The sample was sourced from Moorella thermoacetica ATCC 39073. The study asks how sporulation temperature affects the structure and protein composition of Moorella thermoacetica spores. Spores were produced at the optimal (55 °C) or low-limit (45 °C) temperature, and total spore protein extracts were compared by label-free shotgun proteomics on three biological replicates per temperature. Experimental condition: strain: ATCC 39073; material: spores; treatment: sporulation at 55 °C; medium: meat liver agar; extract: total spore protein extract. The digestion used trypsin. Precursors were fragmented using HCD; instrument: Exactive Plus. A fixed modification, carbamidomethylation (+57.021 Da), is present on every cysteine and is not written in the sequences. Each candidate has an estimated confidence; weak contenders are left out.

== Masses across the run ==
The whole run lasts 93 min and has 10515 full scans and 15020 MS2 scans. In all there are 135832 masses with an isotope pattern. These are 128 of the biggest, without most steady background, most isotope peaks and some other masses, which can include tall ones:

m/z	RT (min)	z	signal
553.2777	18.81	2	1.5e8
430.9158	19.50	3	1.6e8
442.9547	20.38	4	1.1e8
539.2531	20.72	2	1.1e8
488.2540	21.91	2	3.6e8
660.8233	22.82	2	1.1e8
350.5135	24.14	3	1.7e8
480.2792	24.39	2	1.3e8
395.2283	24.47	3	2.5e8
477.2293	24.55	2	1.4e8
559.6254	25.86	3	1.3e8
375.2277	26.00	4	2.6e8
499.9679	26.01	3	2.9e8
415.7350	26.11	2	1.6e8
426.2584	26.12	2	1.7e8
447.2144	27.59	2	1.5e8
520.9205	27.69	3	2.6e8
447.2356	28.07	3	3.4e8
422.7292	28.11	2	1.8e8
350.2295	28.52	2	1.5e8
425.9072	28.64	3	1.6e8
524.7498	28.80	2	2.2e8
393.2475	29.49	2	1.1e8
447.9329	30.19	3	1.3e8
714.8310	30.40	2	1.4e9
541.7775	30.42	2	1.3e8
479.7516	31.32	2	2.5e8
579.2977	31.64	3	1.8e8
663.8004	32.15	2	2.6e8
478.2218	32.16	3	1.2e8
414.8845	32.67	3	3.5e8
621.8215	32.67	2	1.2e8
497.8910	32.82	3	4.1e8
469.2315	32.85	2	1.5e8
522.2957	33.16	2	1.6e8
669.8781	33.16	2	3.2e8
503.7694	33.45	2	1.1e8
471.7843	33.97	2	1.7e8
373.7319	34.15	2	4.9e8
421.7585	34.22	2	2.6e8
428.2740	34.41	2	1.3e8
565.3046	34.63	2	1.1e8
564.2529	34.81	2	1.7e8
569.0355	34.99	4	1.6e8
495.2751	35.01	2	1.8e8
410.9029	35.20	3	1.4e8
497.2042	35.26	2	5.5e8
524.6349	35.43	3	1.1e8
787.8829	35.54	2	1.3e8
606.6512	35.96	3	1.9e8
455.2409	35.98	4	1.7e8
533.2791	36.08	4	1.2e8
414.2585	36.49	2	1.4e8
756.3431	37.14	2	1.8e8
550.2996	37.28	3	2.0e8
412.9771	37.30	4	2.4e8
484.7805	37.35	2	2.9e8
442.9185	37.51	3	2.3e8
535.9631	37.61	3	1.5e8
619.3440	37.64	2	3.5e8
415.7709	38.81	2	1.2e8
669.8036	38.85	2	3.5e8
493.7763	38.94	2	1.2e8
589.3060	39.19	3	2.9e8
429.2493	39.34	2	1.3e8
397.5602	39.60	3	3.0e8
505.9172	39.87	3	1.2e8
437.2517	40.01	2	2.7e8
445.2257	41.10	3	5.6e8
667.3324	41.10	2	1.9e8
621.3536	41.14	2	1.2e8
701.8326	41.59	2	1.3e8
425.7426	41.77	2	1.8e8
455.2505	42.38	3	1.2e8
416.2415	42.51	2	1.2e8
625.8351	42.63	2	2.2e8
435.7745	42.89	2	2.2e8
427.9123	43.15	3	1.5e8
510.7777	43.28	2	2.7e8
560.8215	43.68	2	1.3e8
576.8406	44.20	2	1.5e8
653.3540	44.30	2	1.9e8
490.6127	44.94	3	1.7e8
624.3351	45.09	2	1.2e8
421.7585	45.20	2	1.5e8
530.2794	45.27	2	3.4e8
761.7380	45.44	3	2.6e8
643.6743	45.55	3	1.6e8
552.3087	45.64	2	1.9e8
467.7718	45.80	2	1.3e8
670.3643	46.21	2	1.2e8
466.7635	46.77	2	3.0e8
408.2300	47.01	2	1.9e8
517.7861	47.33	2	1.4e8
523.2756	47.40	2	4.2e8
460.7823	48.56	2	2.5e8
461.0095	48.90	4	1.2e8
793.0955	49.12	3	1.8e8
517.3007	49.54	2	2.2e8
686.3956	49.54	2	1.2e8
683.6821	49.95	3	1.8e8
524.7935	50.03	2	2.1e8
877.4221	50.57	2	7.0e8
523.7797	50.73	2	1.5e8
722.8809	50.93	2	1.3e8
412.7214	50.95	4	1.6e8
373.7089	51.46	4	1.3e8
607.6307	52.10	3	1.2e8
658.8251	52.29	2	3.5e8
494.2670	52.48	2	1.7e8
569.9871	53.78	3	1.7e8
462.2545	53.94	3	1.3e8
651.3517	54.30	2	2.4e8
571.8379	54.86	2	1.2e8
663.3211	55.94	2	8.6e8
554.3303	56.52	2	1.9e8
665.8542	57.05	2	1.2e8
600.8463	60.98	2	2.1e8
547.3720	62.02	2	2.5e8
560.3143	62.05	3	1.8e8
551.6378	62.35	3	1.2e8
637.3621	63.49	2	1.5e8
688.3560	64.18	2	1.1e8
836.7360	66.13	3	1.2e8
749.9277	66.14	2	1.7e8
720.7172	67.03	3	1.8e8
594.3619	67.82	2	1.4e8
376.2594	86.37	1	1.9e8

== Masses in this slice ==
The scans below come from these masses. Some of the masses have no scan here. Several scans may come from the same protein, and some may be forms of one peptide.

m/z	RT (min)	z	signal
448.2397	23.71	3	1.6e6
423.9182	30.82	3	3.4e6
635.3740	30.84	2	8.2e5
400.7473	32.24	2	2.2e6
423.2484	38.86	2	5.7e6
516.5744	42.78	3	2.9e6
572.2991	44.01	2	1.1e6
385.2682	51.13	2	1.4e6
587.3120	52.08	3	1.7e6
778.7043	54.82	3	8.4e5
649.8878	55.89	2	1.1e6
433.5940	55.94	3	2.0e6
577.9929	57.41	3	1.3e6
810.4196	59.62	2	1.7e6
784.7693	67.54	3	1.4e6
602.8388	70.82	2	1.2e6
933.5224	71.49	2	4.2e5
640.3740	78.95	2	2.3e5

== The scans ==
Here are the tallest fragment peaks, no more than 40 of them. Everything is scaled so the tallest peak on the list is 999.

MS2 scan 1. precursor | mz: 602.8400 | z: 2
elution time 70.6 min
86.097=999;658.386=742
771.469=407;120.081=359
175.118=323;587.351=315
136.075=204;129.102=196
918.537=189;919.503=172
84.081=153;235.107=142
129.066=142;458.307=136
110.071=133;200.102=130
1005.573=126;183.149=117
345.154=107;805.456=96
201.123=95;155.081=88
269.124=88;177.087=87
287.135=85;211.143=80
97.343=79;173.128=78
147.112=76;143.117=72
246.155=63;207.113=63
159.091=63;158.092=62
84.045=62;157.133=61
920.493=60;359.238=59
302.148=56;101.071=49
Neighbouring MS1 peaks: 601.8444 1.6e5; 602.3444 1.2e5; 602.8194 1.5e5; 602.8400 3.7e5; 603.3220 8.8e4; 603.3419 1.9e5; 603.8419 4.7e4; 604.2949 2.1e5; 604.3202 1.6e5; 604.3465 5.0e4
Best hit: AGASFLAEVLAR - 0.99
Source protein: UDP-N-acetylglucosamine--N-acetylmuramyl-(pentapeptide) pyrophosphoryl-undecaprenol N-acetylglucosamine transferase (murG, Q2RK79)
Annotation:
- 175.118: y(1)
- 246.155: y(2)
- 359.238: y(3)
- 458.307: y(4)
- 587.351: y(5)
- 658.386: y(6)
- 771.469: y(7)
- 918.537: y(8)
- 1005.573: y(9)
- 129.066: b(2)
- 200.102: b(3)
- 287.135: b(4)
- 158.092: y(1)-NH3
- 269.124: b(4)-H2O
- 101.071: a(2)
- 207.113: internal SF-CO
- 235.107: internal SF
- 84.045: immonium E-H2O
- 86.097: immonium L/I
- 120.081: immonium F

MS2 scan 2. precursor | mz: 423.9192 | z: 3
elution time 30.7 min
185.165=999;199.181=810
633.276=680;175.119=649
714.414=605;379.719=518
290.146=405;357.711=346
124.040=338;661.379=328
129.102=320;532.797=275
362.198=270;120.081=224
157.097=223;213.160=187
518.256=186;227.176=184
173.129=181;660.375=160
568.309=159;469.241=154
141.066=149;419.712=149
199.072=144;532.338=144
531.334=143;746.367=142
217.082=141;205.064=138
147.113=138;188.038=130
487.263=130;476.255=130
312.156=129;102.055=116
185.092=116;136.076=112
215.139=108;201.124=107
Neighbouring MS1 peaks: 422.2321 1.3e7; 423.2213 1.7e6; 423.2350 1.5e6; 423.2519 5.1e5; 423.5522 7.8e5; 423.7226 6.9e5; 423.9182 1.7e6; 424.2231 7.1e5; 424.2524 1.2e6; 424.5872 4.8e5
Best hit: LIESIPENKVK - 0.90
Source protein: BREX-3 system P-loop-containing protein BrxF (Moth_0637, Q2RKS4)
Annotation:
- 147.113: y(1)
- 714.414: y(6)
- 357.711: y(6)++
- 227.176: b(2)
- 129.102: y(1)-H2O
- 199.181: a(2)
- 102.055: immonium E

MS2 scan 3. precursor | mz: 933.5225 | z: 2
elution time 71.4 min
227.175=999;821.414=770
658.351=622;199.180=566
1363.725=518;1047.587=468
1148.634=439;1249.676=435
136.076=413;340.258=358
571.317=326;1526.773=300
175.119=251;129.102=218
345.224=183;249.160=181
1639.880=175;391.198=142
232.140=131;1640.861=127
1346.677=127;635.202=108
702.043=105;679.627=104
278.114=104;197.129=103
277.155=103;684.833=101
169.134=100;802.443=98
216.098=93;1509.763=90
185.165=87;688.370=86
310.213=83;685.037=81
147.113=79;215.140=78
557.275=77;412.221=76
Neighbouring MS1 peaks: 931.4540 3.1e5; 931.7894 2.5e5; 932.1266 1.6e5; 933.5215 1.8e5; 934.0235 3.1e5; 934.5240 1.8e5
Best hit: LILYNTTILYSPELGR - 0.99
Source protein: BREX-3 system P-loop-containing protein BrxF (Moth_0637, Q2RKS4)
Annotation:
- 175.119: y(1)
- 232.140: y(2)
- 345.224: y(3)
- 571.317: y(5)
- 658.351: y(6)
- 821.414: y(7)
- 1047.587: y(9)
- 1148.634: y(10)
- 1249.676: y(11)
- 1363.725: y(12)
- 1526.773: y(13)
- 1639.880: y(14)
- 227.175: b(2)
- 340.258: b(3)
- 1346.677: y(12)-NH3
- 1509.763: y(13)-NH3
- 802.443: b(7)-NH3
- 199.180: a(2)
- 197.129: internal TI-H2O
- 215.140: internal TI
- 216.098: internal NT
- 249.160: internal LY-CO
- 277.155: internal LY
- 278.114: internal YN
- 391.198: internal LYN
- 136.076: immonium Y

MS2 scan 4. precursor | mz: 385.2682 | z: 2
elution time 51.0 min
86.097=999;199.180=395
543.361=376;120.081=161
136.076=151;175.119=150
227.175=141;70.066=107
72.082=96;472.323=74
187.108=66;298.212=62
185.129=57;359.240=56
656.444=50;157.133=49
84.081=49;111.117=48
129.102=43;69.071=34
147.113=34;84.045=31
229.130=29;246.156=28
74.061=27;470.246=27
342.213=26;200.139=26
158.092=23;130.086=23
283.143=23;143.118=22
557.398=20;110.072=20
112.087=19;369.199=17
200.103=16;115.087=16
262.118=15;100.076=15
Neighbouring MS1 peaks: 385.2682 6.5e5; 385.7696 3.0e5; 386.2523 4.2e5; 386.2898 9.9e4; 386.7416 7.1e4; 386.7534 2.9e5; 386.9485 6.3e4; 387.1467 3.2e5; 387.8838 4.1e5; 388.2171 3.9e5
Best hit: LLAILAR - 0.95 or LLALLAR - 0.05
Source protein: UDP-N-acetylglucosamine--N-acetylmuramyl-(pentapeptide) pyrophosphoryl-undecaprenol N-acetylglucosamine transferase (murG, Q2RK79)
Annotation (top candidate):
- 175.119: y(1)
- 246.156: y(2)
- 359.240: y(3)
- 472.323: y(4)
- 543.361: y(5)
- 656.444: y(6)
- 227.175: b(2)
- 298.212: b(3)
- 158.092: y(1)-NH3
- 229.130: y(2)-NH3
- 342.213: y(3)-NH3
- 199.180: a(2)
- 157.133: internal LA-CO
- 185.129: internal LA
- 86.097: immonium L/I
- 112.087: immonium R-NH3

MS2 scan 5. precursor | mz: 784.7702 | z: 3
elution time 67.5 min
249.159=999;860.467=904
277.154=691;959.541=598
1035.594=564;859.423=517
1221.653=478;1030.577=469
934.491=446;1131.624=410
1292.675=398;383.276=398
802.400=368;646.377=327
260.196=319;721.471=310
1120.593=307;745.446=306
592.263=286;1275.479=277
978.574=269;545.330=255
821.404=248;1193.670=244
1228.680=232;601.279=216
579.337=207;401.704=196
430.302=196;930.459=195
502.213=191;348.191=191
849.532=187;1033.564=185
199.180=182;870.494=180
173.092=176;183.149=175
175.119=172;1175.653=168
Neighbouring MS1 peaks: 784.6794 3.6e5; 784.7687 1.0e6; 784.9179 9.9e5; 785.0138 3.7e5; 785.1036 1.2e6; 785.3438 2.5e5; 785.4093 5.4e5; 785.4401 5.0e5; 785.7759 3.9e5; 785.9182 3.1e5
Best hit: IIRPLQQEGWTAVDVTDAVLK - 0.99
Source protein: BREX-3 system P-loop-containing protein BrxF (Moth_0637, Q2RKS4)
Annotation:
- 260.196: y(2)
- 430.302: y(4)
- 545.330: y(5)
- 646.377: y(6)
- 745.446: y(7)
- 860.467: y(8)
- 959.541: y(9)
- 1030.577: y(10)
- 1131.624: y(11)
- 383.276: b(3)
- 721.471: b(6)
- 849.532: b(7)
- 978.574: b(8)
- 1035.594: b(9)
- 199.180: a(2)
- 173.092: internal TA

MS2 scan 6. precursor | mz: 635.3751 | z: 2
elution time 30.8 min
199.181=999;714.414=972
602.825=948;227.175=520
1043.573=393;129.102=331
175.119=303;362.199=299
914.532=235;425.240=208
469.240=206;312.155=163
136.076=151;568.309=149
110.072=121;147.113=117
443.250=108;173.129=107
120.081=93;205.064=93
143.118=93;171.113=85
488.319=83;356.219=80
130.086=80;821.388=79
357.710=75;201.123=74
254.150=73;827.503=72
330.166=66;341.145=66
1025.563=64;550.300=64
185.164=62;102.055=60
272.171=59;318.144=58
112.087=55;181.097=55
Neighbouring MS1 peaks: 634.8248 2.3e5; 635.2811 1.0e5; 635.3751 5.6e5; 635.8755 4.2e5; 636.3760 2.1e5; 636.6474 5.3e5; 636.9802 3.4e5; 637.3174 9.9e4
Same neutral mass as scan 2, in a different charge state and at about the same time. The peaks in common include that scan's b(2), y(1), y(6) and y(6)++.
Best hit: LIESIPENKVK - 0.99
Source protein: BREX-3 system P-loop-containing protein BrxF (Moth_0637, Q2RKS4)
Annotation:
- 147.113: y(1)
- 488.319: y(4)
- 714.414: y(6)
- 357.710: y(6)++
- 827.503: y(7)
- 914.532: y(8)
- 1043.573: y(9)
- 227.175: b(2)
- 356.219: b(3)
- 443.250: b(4)
- 129.102: y(1)-H2O
- 130.086: y(1)-NH3
- 1025.563: y(9)-H2O
- 425.240: b(4)-H2O
- 199.181: a(2)
- 173.129: internal SI-CO
- 201.123: internal SI
- 312.155: internal IES-H2O
- 330.166: internal IES
- 341.145: internal PEN
- 469.240: internal PENK
- 568.309: internal PENKV
- 102.055: immonium E

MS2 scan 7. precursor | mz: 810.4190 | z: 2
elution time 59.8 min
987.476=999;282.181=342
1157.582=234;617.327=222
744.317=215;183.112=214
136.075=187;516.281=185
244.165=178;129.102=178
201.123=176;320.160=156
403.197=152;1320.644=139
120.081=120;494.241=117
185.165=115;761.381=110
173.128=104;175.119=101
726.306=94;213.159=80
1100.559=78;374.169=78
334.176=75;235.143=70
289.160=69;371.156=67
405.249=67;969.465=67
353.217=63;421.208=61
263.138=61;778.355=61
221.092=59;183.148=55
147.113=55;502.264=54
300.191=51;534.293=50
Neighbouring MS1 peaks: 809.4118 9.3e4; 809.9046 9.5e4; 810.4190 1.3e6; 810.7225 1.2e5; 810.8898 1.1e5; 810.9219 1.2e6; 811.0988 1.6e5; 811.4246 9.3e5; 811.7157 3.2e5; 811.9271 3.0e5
Best hit: VTVYGLPEGSPFEPK - 0.99
Source protein: nicotinate phosphoribosyltransferase (Moth_1836, Q2RHF3)
Annotation:
- 147.113: y(1)
- 244.165: y(2)
- 617.327: y(5)
- 761.381: y(7)
- 987.476: y(9)
- 494.241: y(9)++
- 1157.582: y(11)
- 1320.644: y(12)
- 201.123: b(2)
- 300.191: b(3)
- 1100.559: b(11)
- 129.102: y(1)-H2O
- 969.465: y(9)-H2O
- 183.112: b(2)-H2O
- 282.181: b(3)-H2O
- 502.264: b(5)-H2O
- 173.128: a(2)
- 221.092: internal YG
- 235.143: internal VY-CO
- 263.138: internal VY
- 320.160: internal VYG
- 334.176: internal YGL
- 371.156: internal PEGS
- 374.169: internal PFE
- 421.208: internal TVYG
- 120.081: immonium F
- 136.075: immonium Y

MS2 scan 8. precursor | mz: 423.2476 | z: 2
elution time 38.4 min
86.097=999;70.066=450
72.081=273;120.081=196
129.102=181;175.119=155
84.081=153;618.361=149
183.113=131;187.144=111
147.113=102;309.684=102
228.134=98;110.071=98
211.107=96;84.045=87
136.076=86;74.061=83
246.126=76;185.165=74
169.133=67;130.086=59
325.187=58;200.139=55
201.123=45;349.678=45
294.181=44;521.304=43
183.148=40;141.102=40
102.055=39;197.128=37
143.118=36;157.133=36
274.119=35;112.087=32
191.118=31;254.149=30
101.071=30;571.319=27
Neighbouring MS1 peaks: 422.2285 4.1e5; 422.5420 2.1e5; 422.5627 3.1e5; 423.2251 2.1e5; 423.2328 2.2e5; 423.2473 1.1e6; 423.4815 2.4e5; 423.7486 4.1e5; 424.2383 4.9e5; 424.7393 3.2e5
Best hit: LNPVGAFK - 0.95
Source protein: BREX-3 system P-loop-containing protein BrxF (Moth_0637, Q2RKS4)
Annotation:
- 147.113: y(1)
- 294.181: y(2)
- 521.304: y(5)
- 618.361: y(6)
- 309.684: y(6)++
- 228.134: b(2)
- 325.187: b(3)
- 129.102: y(1)-H2O
- 130.086: y(1)-NH3
- 211.107: b(2)-NH3
- 200.139: a(2)
- 169.133: internal PV-CO
- 197.128: internal PV
- 254.149: internal PVG
- 70.066: immonium P
- 72.081: immonium V
- 84.081: immonium K-NH3
- 86.097: immonium L/I
- 120.081: immonium F

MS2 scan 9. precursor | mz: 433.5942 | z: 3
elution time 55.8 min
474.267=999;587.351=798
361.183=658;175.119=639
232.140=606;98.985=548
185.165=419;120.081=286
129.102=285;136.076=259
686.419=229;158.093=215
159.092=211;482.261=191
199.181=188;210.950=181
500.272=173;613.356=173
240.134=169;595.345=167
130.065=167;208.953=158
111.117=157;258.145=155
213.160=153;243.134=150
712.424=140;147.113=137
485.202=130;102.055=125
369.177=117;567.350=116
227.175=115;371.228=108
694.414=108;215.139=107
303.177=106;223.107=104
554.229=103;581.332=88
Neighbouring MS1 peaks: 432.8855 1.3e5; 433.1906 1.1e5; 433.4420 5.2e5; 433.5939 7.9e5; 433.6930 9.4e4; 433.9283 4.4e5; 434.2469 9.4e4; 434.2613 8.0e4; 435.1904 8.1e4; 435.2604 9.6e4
Best hit: EKEIIVLLEGR - 0.99
Source protein: BREX-3 system P-loop-containing protein BrxF (Moth_0637, Q2RKS4)
Annotation:
- 175.119: y(1)
- 232.140: y(2)
- 361.183: y(3)
- 474.267: y(4)
- 587.351: y(5)
- 686.419: y(6)
- 258.145: b(2)
- 500.272: b(4)
- 613.356: b(5)
- 712.424: b(6)
- 158.093: y(1)-NH3
- 240.134: b(2)-H2O
- 369.177: b(3)-H2O
- 482.261: b(4)-H2O
- 595.345: b(5)-H2O
- 694.414: b(6)-H2O
- 102.055: a(1)
- 185.165: internal IV-CO
- 199.181: internal II-CO
- 213.160: internal IV
- 215.139: internal EI-CO
- 227.175: internal II
- 243.134: internal EI
- 371.228: internal KEI

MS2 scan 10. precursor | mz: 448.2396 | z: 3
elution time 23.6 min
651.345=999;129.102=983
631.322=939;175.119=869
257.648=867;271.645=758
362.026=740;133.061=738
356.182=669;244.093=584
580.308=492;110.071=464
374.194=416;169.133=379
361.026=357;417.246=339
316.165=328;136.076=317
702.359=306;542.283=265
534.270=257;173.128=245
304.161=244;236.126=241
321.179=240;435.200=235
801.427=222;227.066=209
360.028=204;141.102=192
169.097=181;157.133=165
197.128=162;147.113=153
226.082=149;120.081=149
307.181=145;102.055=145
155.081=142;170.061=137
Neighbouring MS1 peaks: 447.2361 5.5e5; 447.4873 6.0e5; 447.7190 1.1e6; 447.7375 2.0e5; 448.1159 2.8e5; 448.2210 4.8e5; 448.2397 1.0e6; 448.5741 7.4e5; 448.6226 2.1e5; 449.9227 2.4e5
Best hit: HVHPAVAPVMER - 0.99
Source protein: nicotinate phosphoribosyltransferase (Moth_1836, Q2RHF3)
Annotation:
- 175.119: y(1)
- 304.161: y(2)
- 435.200: y(3)
- 534.270: y(4)
- 631.322: y(5)
- 316.165: y(5)++
- 702.359: y(6)
- 801.427: y(7)
- 374.194: b(3)
- 236.126: b(4)++
- 542.283: b(5)
- 271.645: b(5)++
- 321.179: b(6)++
- 356.182: b(3)-H2O
- 141.102: internal PA-CO
- 169.097: internal PA
- 169.133: internal PV-CO
- 197.128: internal PV
- 102.055: immonium E
- 110.071: immonium H

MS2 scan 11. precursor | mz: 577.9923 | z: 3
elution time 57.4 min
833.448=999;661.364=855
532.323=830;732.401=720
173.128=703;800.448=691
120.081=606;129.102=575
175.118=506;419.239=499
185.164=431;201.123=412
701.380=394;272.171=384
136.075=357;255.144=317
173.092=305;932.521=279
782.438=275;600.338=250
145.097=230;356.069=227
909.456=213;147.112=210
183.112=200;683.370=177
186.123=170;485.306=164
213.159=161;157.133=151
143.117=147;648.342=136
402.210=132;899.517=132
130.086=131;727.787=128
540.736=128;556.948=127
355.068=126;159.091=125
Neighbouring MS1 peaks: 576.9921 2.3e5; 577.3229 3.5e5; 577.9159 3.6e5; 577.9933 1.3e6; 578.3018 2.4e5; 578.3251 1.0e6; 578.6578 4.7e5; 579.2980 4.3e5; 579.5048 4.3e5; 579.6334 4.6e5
Best hit: SLGKVDTVVTAEIFPR - 0.99
Source protein: nicotinate phosphoribosyltransferase (Moth_1836, Q2RHF3)
Annotation:
- 175.118: y(1)
- 272.171: y(2)
- 419.239: y(3)
- 532.323: y(4)
- 661.364: y(5)
- 732.401: y(6)
- 833.448: y(7)
- 932.521: y(8)
- 201.123: b(2)
- 485.306: b(5)
- 600.338: b(6)
- 701.380: b(7)
- 800.448: b(8)
- 899.517: b(9)
- 255.144: y(2)-NH3
- 402.210: y(3)-NH3
- 183.112: b(2)-H2O
- 683.370: b(7)-H2O
- 782.438: b(8)-H2O
- 173.128: a(2)
- 145.097: internal TA-CO
- 173.092: internal TA
- 186.123: internal GK
- 120.081: immonium F

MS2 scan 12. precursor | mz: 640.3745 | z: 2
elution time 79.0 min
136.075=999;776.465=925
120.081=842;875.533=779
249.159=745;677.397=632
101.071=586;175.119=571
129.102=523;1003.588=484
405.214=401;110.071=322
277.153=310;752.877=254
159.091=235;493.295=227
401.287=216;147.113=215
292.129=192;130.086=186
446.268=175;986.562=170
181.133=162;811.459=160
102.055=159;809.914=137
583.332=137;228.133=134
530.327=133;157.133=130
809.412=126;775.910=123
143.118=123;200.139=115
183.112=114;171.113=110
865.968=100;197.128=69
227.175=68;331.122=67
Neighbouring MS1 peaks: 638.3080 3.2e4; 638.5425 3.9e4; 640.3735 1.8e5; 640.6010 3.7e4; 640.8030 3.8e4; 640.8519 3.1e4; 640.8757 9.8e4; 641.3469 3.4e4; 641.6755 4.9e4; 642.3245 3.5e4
Best hit: LYQVVFELLR - 0.99
Source protein: UDP-N-acetylglucosamine--N-acetylmuramyl-(pentapeptide) pyrophosphoryl-undecaprenol N-acetylglucosamine transferase (murG, Q2RK79)
Annotation:
- 175.119: y(1)
- 401.287: y(3)
- 530.327: y(4)
- 677.397: y(5)
- 776.465: y(6)
- 875.533: y(7)
- 1003.588: y(8)
- 277.153: b(2)
- 405.214: b(3)
- 986.562: y(8)-NH3
- 493.295: y(8)-H2O++
- 249.159: a(2)
- 200.139: internal QV-CO
- 227.175: internal LL
- 228.133: internal QV
- 292.129: internal YQ
- 101.071: immonium Q
- 102.055: immonium E
- 120.081: immonium F
- 136.075: immonium Y

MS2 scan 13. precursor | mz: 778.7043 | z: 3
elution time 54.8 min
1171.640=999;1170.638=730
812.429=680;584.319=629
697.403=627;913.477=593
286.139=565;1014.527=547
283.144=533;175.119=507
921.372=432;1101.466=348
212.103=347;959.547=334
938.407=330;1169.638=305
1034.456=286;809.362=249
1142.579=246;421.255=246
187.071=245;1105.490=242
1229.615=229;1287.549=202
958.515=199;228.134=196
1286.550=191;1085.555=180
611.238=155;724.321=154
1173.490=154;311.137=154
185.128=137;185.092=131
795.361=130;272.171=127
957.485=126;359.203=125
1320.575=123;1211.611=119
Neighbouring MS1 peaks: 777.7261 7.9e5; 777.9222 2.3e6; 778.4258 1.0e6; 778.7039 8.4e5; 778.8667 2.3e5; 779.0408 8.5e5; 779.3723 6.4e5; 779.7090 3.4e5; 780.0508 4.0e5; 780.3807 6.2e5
Best hit: FYSAEHGEIASGATTDIYFVR - 0.99
Source protein: nicotinate phosphoribosyltransferase (Moth_1836, Q2RHF3)
Annotation:
- 175.119: y(1)
- 421.255: y(3)
- 584.319: y(4)
- 697.403: y(5)
- 812.429: y(6)
- 913.477: y(7)
- 1014.527: y(8)
- 1085.555: y(9)
- 1142.579: y(10)
- 1229.615: y(11)
- 311.137: b(2)
- 921.372: b(8)
- 1034.456: b(9)
- 1105.490: b(10)
- 1320.575: b(13)
- 1211.611: y(11)-H2O
- 283.144: a(2)
- 185.128: internal IA
- 187.071: internal GE

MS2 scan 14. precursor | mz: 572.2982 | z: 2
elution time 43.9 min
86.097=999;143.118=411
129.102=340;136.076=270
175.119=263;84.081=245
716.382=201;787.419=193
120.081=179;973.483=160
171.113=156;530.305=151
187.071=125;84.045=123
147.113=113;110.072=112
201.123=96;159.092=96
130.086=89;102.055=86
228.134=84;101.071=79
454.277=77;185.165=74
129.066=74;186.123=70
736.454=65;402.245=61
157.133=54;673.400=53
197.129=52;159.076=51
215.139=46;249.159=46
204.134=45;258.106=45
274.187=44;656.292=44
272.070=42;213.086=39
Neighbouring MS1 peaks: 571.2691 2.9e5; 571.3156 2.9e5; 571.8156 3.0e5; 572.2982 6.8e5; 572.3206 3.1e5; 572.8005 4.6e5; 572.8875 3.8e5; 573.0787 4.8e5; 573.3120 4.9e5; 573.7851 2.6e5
Best hit: GLGEAWQQVR - 0.99
Source protein: UDP-N-acetylglucosamine--N-acetylmuramyl-(pentapeptide) pyrophosphoryl-undecaprenol N-acetylglucosamine transferase (murG, Q2RK79)
Annotation:
- 175.119: y(1)
- 274.187: y(2)
- 402.245: y(3)
- 530.305: y(4)
- 716.382: y(5)
- 787.419: y(6)
- 973.483: y(8)
- 171.113: b(2)
- 228.134: b(3)
- 143.118: a(2)
- 159.076: internal GE-CO
- 187.071: internal GE
- 258.106: internal GEA
- 84.045: immonium E-H2O
- 86.097: immonium L/I
- 101.071: immonium Q
- 102.055: immonium E
- 159.092: immonium W

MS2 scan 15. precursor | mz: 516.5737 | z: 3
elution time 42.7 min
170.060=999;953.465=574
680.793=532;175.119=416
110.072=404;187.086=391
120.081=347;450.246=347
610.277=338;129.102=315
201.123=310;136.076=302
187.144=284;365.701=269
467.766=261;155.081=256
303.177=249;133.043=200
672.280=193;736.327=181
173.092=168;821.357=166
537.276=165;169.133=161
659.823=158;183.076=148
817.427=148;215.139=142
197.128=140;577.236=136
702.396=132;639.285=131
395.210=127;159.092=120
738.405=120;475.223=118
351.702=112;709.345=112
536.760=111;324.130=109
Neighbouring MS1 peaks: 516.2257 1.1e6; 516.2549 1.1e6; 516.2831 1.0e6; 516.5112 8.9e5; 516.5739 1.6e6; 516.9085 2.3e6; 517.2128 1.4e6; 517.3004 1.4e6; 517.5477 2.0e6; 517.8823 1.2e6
Best hit: EAAGEHPFVCFGAR - 0.90
Source protein: nicotinate phosphoribosyltransferase (Moth_1836, Q2RHF3)
Annotation:
- 175.119: y(1)
- 303.177: y(3)
- 450.246: y(4)
- 610.277: y(5)
- 709.345: y(6)
- 953.465: y(8)
- 183.076: b(2)-H2O
- 577.236: b(6)-H2O
- 821.357: b(8)-H2O
- 173.092: a(2)
- 324.130: internal GEH
- 110.072: immonium H
- 120.081: immonium F
- 133.043: immonium C(cam)

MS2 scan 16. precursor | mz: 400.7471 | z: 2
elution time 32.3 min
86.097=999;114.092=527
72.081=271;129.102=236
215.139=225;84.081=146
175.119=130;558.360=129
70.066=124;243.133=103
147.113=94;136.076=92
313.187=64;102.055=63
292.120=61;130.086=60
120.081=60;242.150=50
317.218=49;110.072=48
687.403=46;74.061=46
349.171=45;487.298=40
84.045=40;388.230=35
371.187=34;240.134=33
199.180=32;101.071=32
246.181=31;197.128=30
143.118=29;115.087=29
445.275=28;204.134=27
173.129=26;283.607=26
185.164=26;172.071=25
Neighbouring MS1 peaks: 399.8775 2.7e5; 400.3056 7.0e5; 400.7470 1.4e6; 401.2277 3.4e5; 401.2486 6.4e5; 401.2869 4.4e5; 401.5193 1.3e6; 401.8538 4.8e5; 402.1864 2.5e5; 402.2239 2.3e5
Best hit: LELQAVK - 0.90
Annotation:
- 147.113: y(1)
- 246.181: y(2)
- 317.218: y(3)
- 445.275: y(4)
- 558.360: y(5)
- 687.403: y(6)
- 243.133: b(2)
- 129.102: y(1)-H2O
- 130.086: y(1)-NH3
- 215.139: a(2)
- 242.150: internal LQ
- 313.187: internal LQA
- 72.081: immonium V
- 84.045: immonium E-H2O
- 84.081: immonium K-NH3
- 86.097: immonium L/I
- 101.071: immonium Q
- 102.055: immonium E

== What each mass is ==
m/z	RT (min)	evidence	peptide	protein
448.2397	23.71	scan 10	HVHPAVAPVMER	nicotinate phosphoribosyltransferase (Q2RHF3)
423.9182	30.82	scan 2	LIESIPENKVK	BREX-3 system P-loop-containing protein BrxF (Q2RKS4)
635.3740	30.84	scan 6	LIESIPENKVK	BREX-3 system P-loop-containing protein BrxF (Q2RKS4)
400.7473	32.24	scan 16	LELQAVK	-
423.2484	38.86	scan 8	LNPVGAFK	BREX-3 system P-loop-containing protein BrxF (Q2RKS4)
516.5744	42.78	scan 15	EAAGEHPFVCFGAR	nicotinate phosphoribosyltransferase (Q2RHF3)
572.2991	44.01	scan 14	GLGEAWQQVR	murG
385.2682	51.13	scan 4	LLAILAR	murG
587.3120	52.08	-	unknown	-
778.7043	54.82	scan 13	FYSAEHGEIASGATTDIYFVR	nicotinate phosphoribosyltransferase (Q2RHF3)
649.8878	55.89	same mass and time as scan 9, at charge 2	EKEIIVLLEGR	BREX-3 system P-loop-containing protein BrxF (Q2RKS4)
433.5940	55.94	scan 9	EKEIIVLLEGR	BREX-3 system P-loop-containing protein BrxF (Q2RKS4)
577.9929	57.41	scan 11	SLGKVDTVVTAEIFPR	nicotinate phosphoribosyltransferase (Q2RHF3)
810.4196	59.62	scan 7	VTVYGLPEGSPFEPK	nicotinate phosphoribosyltransferase (Q2RHF3)
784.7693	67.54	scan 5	IIRPLQQEGWTAVDVTDAVLK	BREX-3 system P-loop-containing protein BrxF (Q2RKS4)
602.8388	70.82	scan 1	AGASFLAEVLAR	murG
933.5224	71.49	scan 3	LILYNTTILYSPELGR	BREX-3 system P-loop-containing protein BrxF (Q2RKS4)
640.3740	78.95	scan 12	LYQVVFELLR	murG

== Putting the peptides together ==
- Scans 1, 4, 12 and 14: 4 peptides of UDP-N-acetylglucosamine--N-acetylmuramyl-(pentapeptide) pyrophosphoryl-undecaprenol N-acetylglucosamine transferase (murG, Q2RK79). These scans cover residues 80-89, 133-139, 273-284 and 327-336 of its 371 residues.
- Scans 2, 3, 5, 6, 8 and 9: 5 peptides of BREX-3 system P-loop-containing protein BrxF (Moth_0637, Q2RKS4). These scans cover residues 30-61, 79-102 and 107-117 of its 151 residues.
- Scans 7, 10, 11, 13 and 15: 5 peptides of nicotinate phosphoribosyltransferase (Moth_1836, Q2RHF3). These scans cover residues 23-43, 50-65, 85-99 and 138-163 of its 346 residues.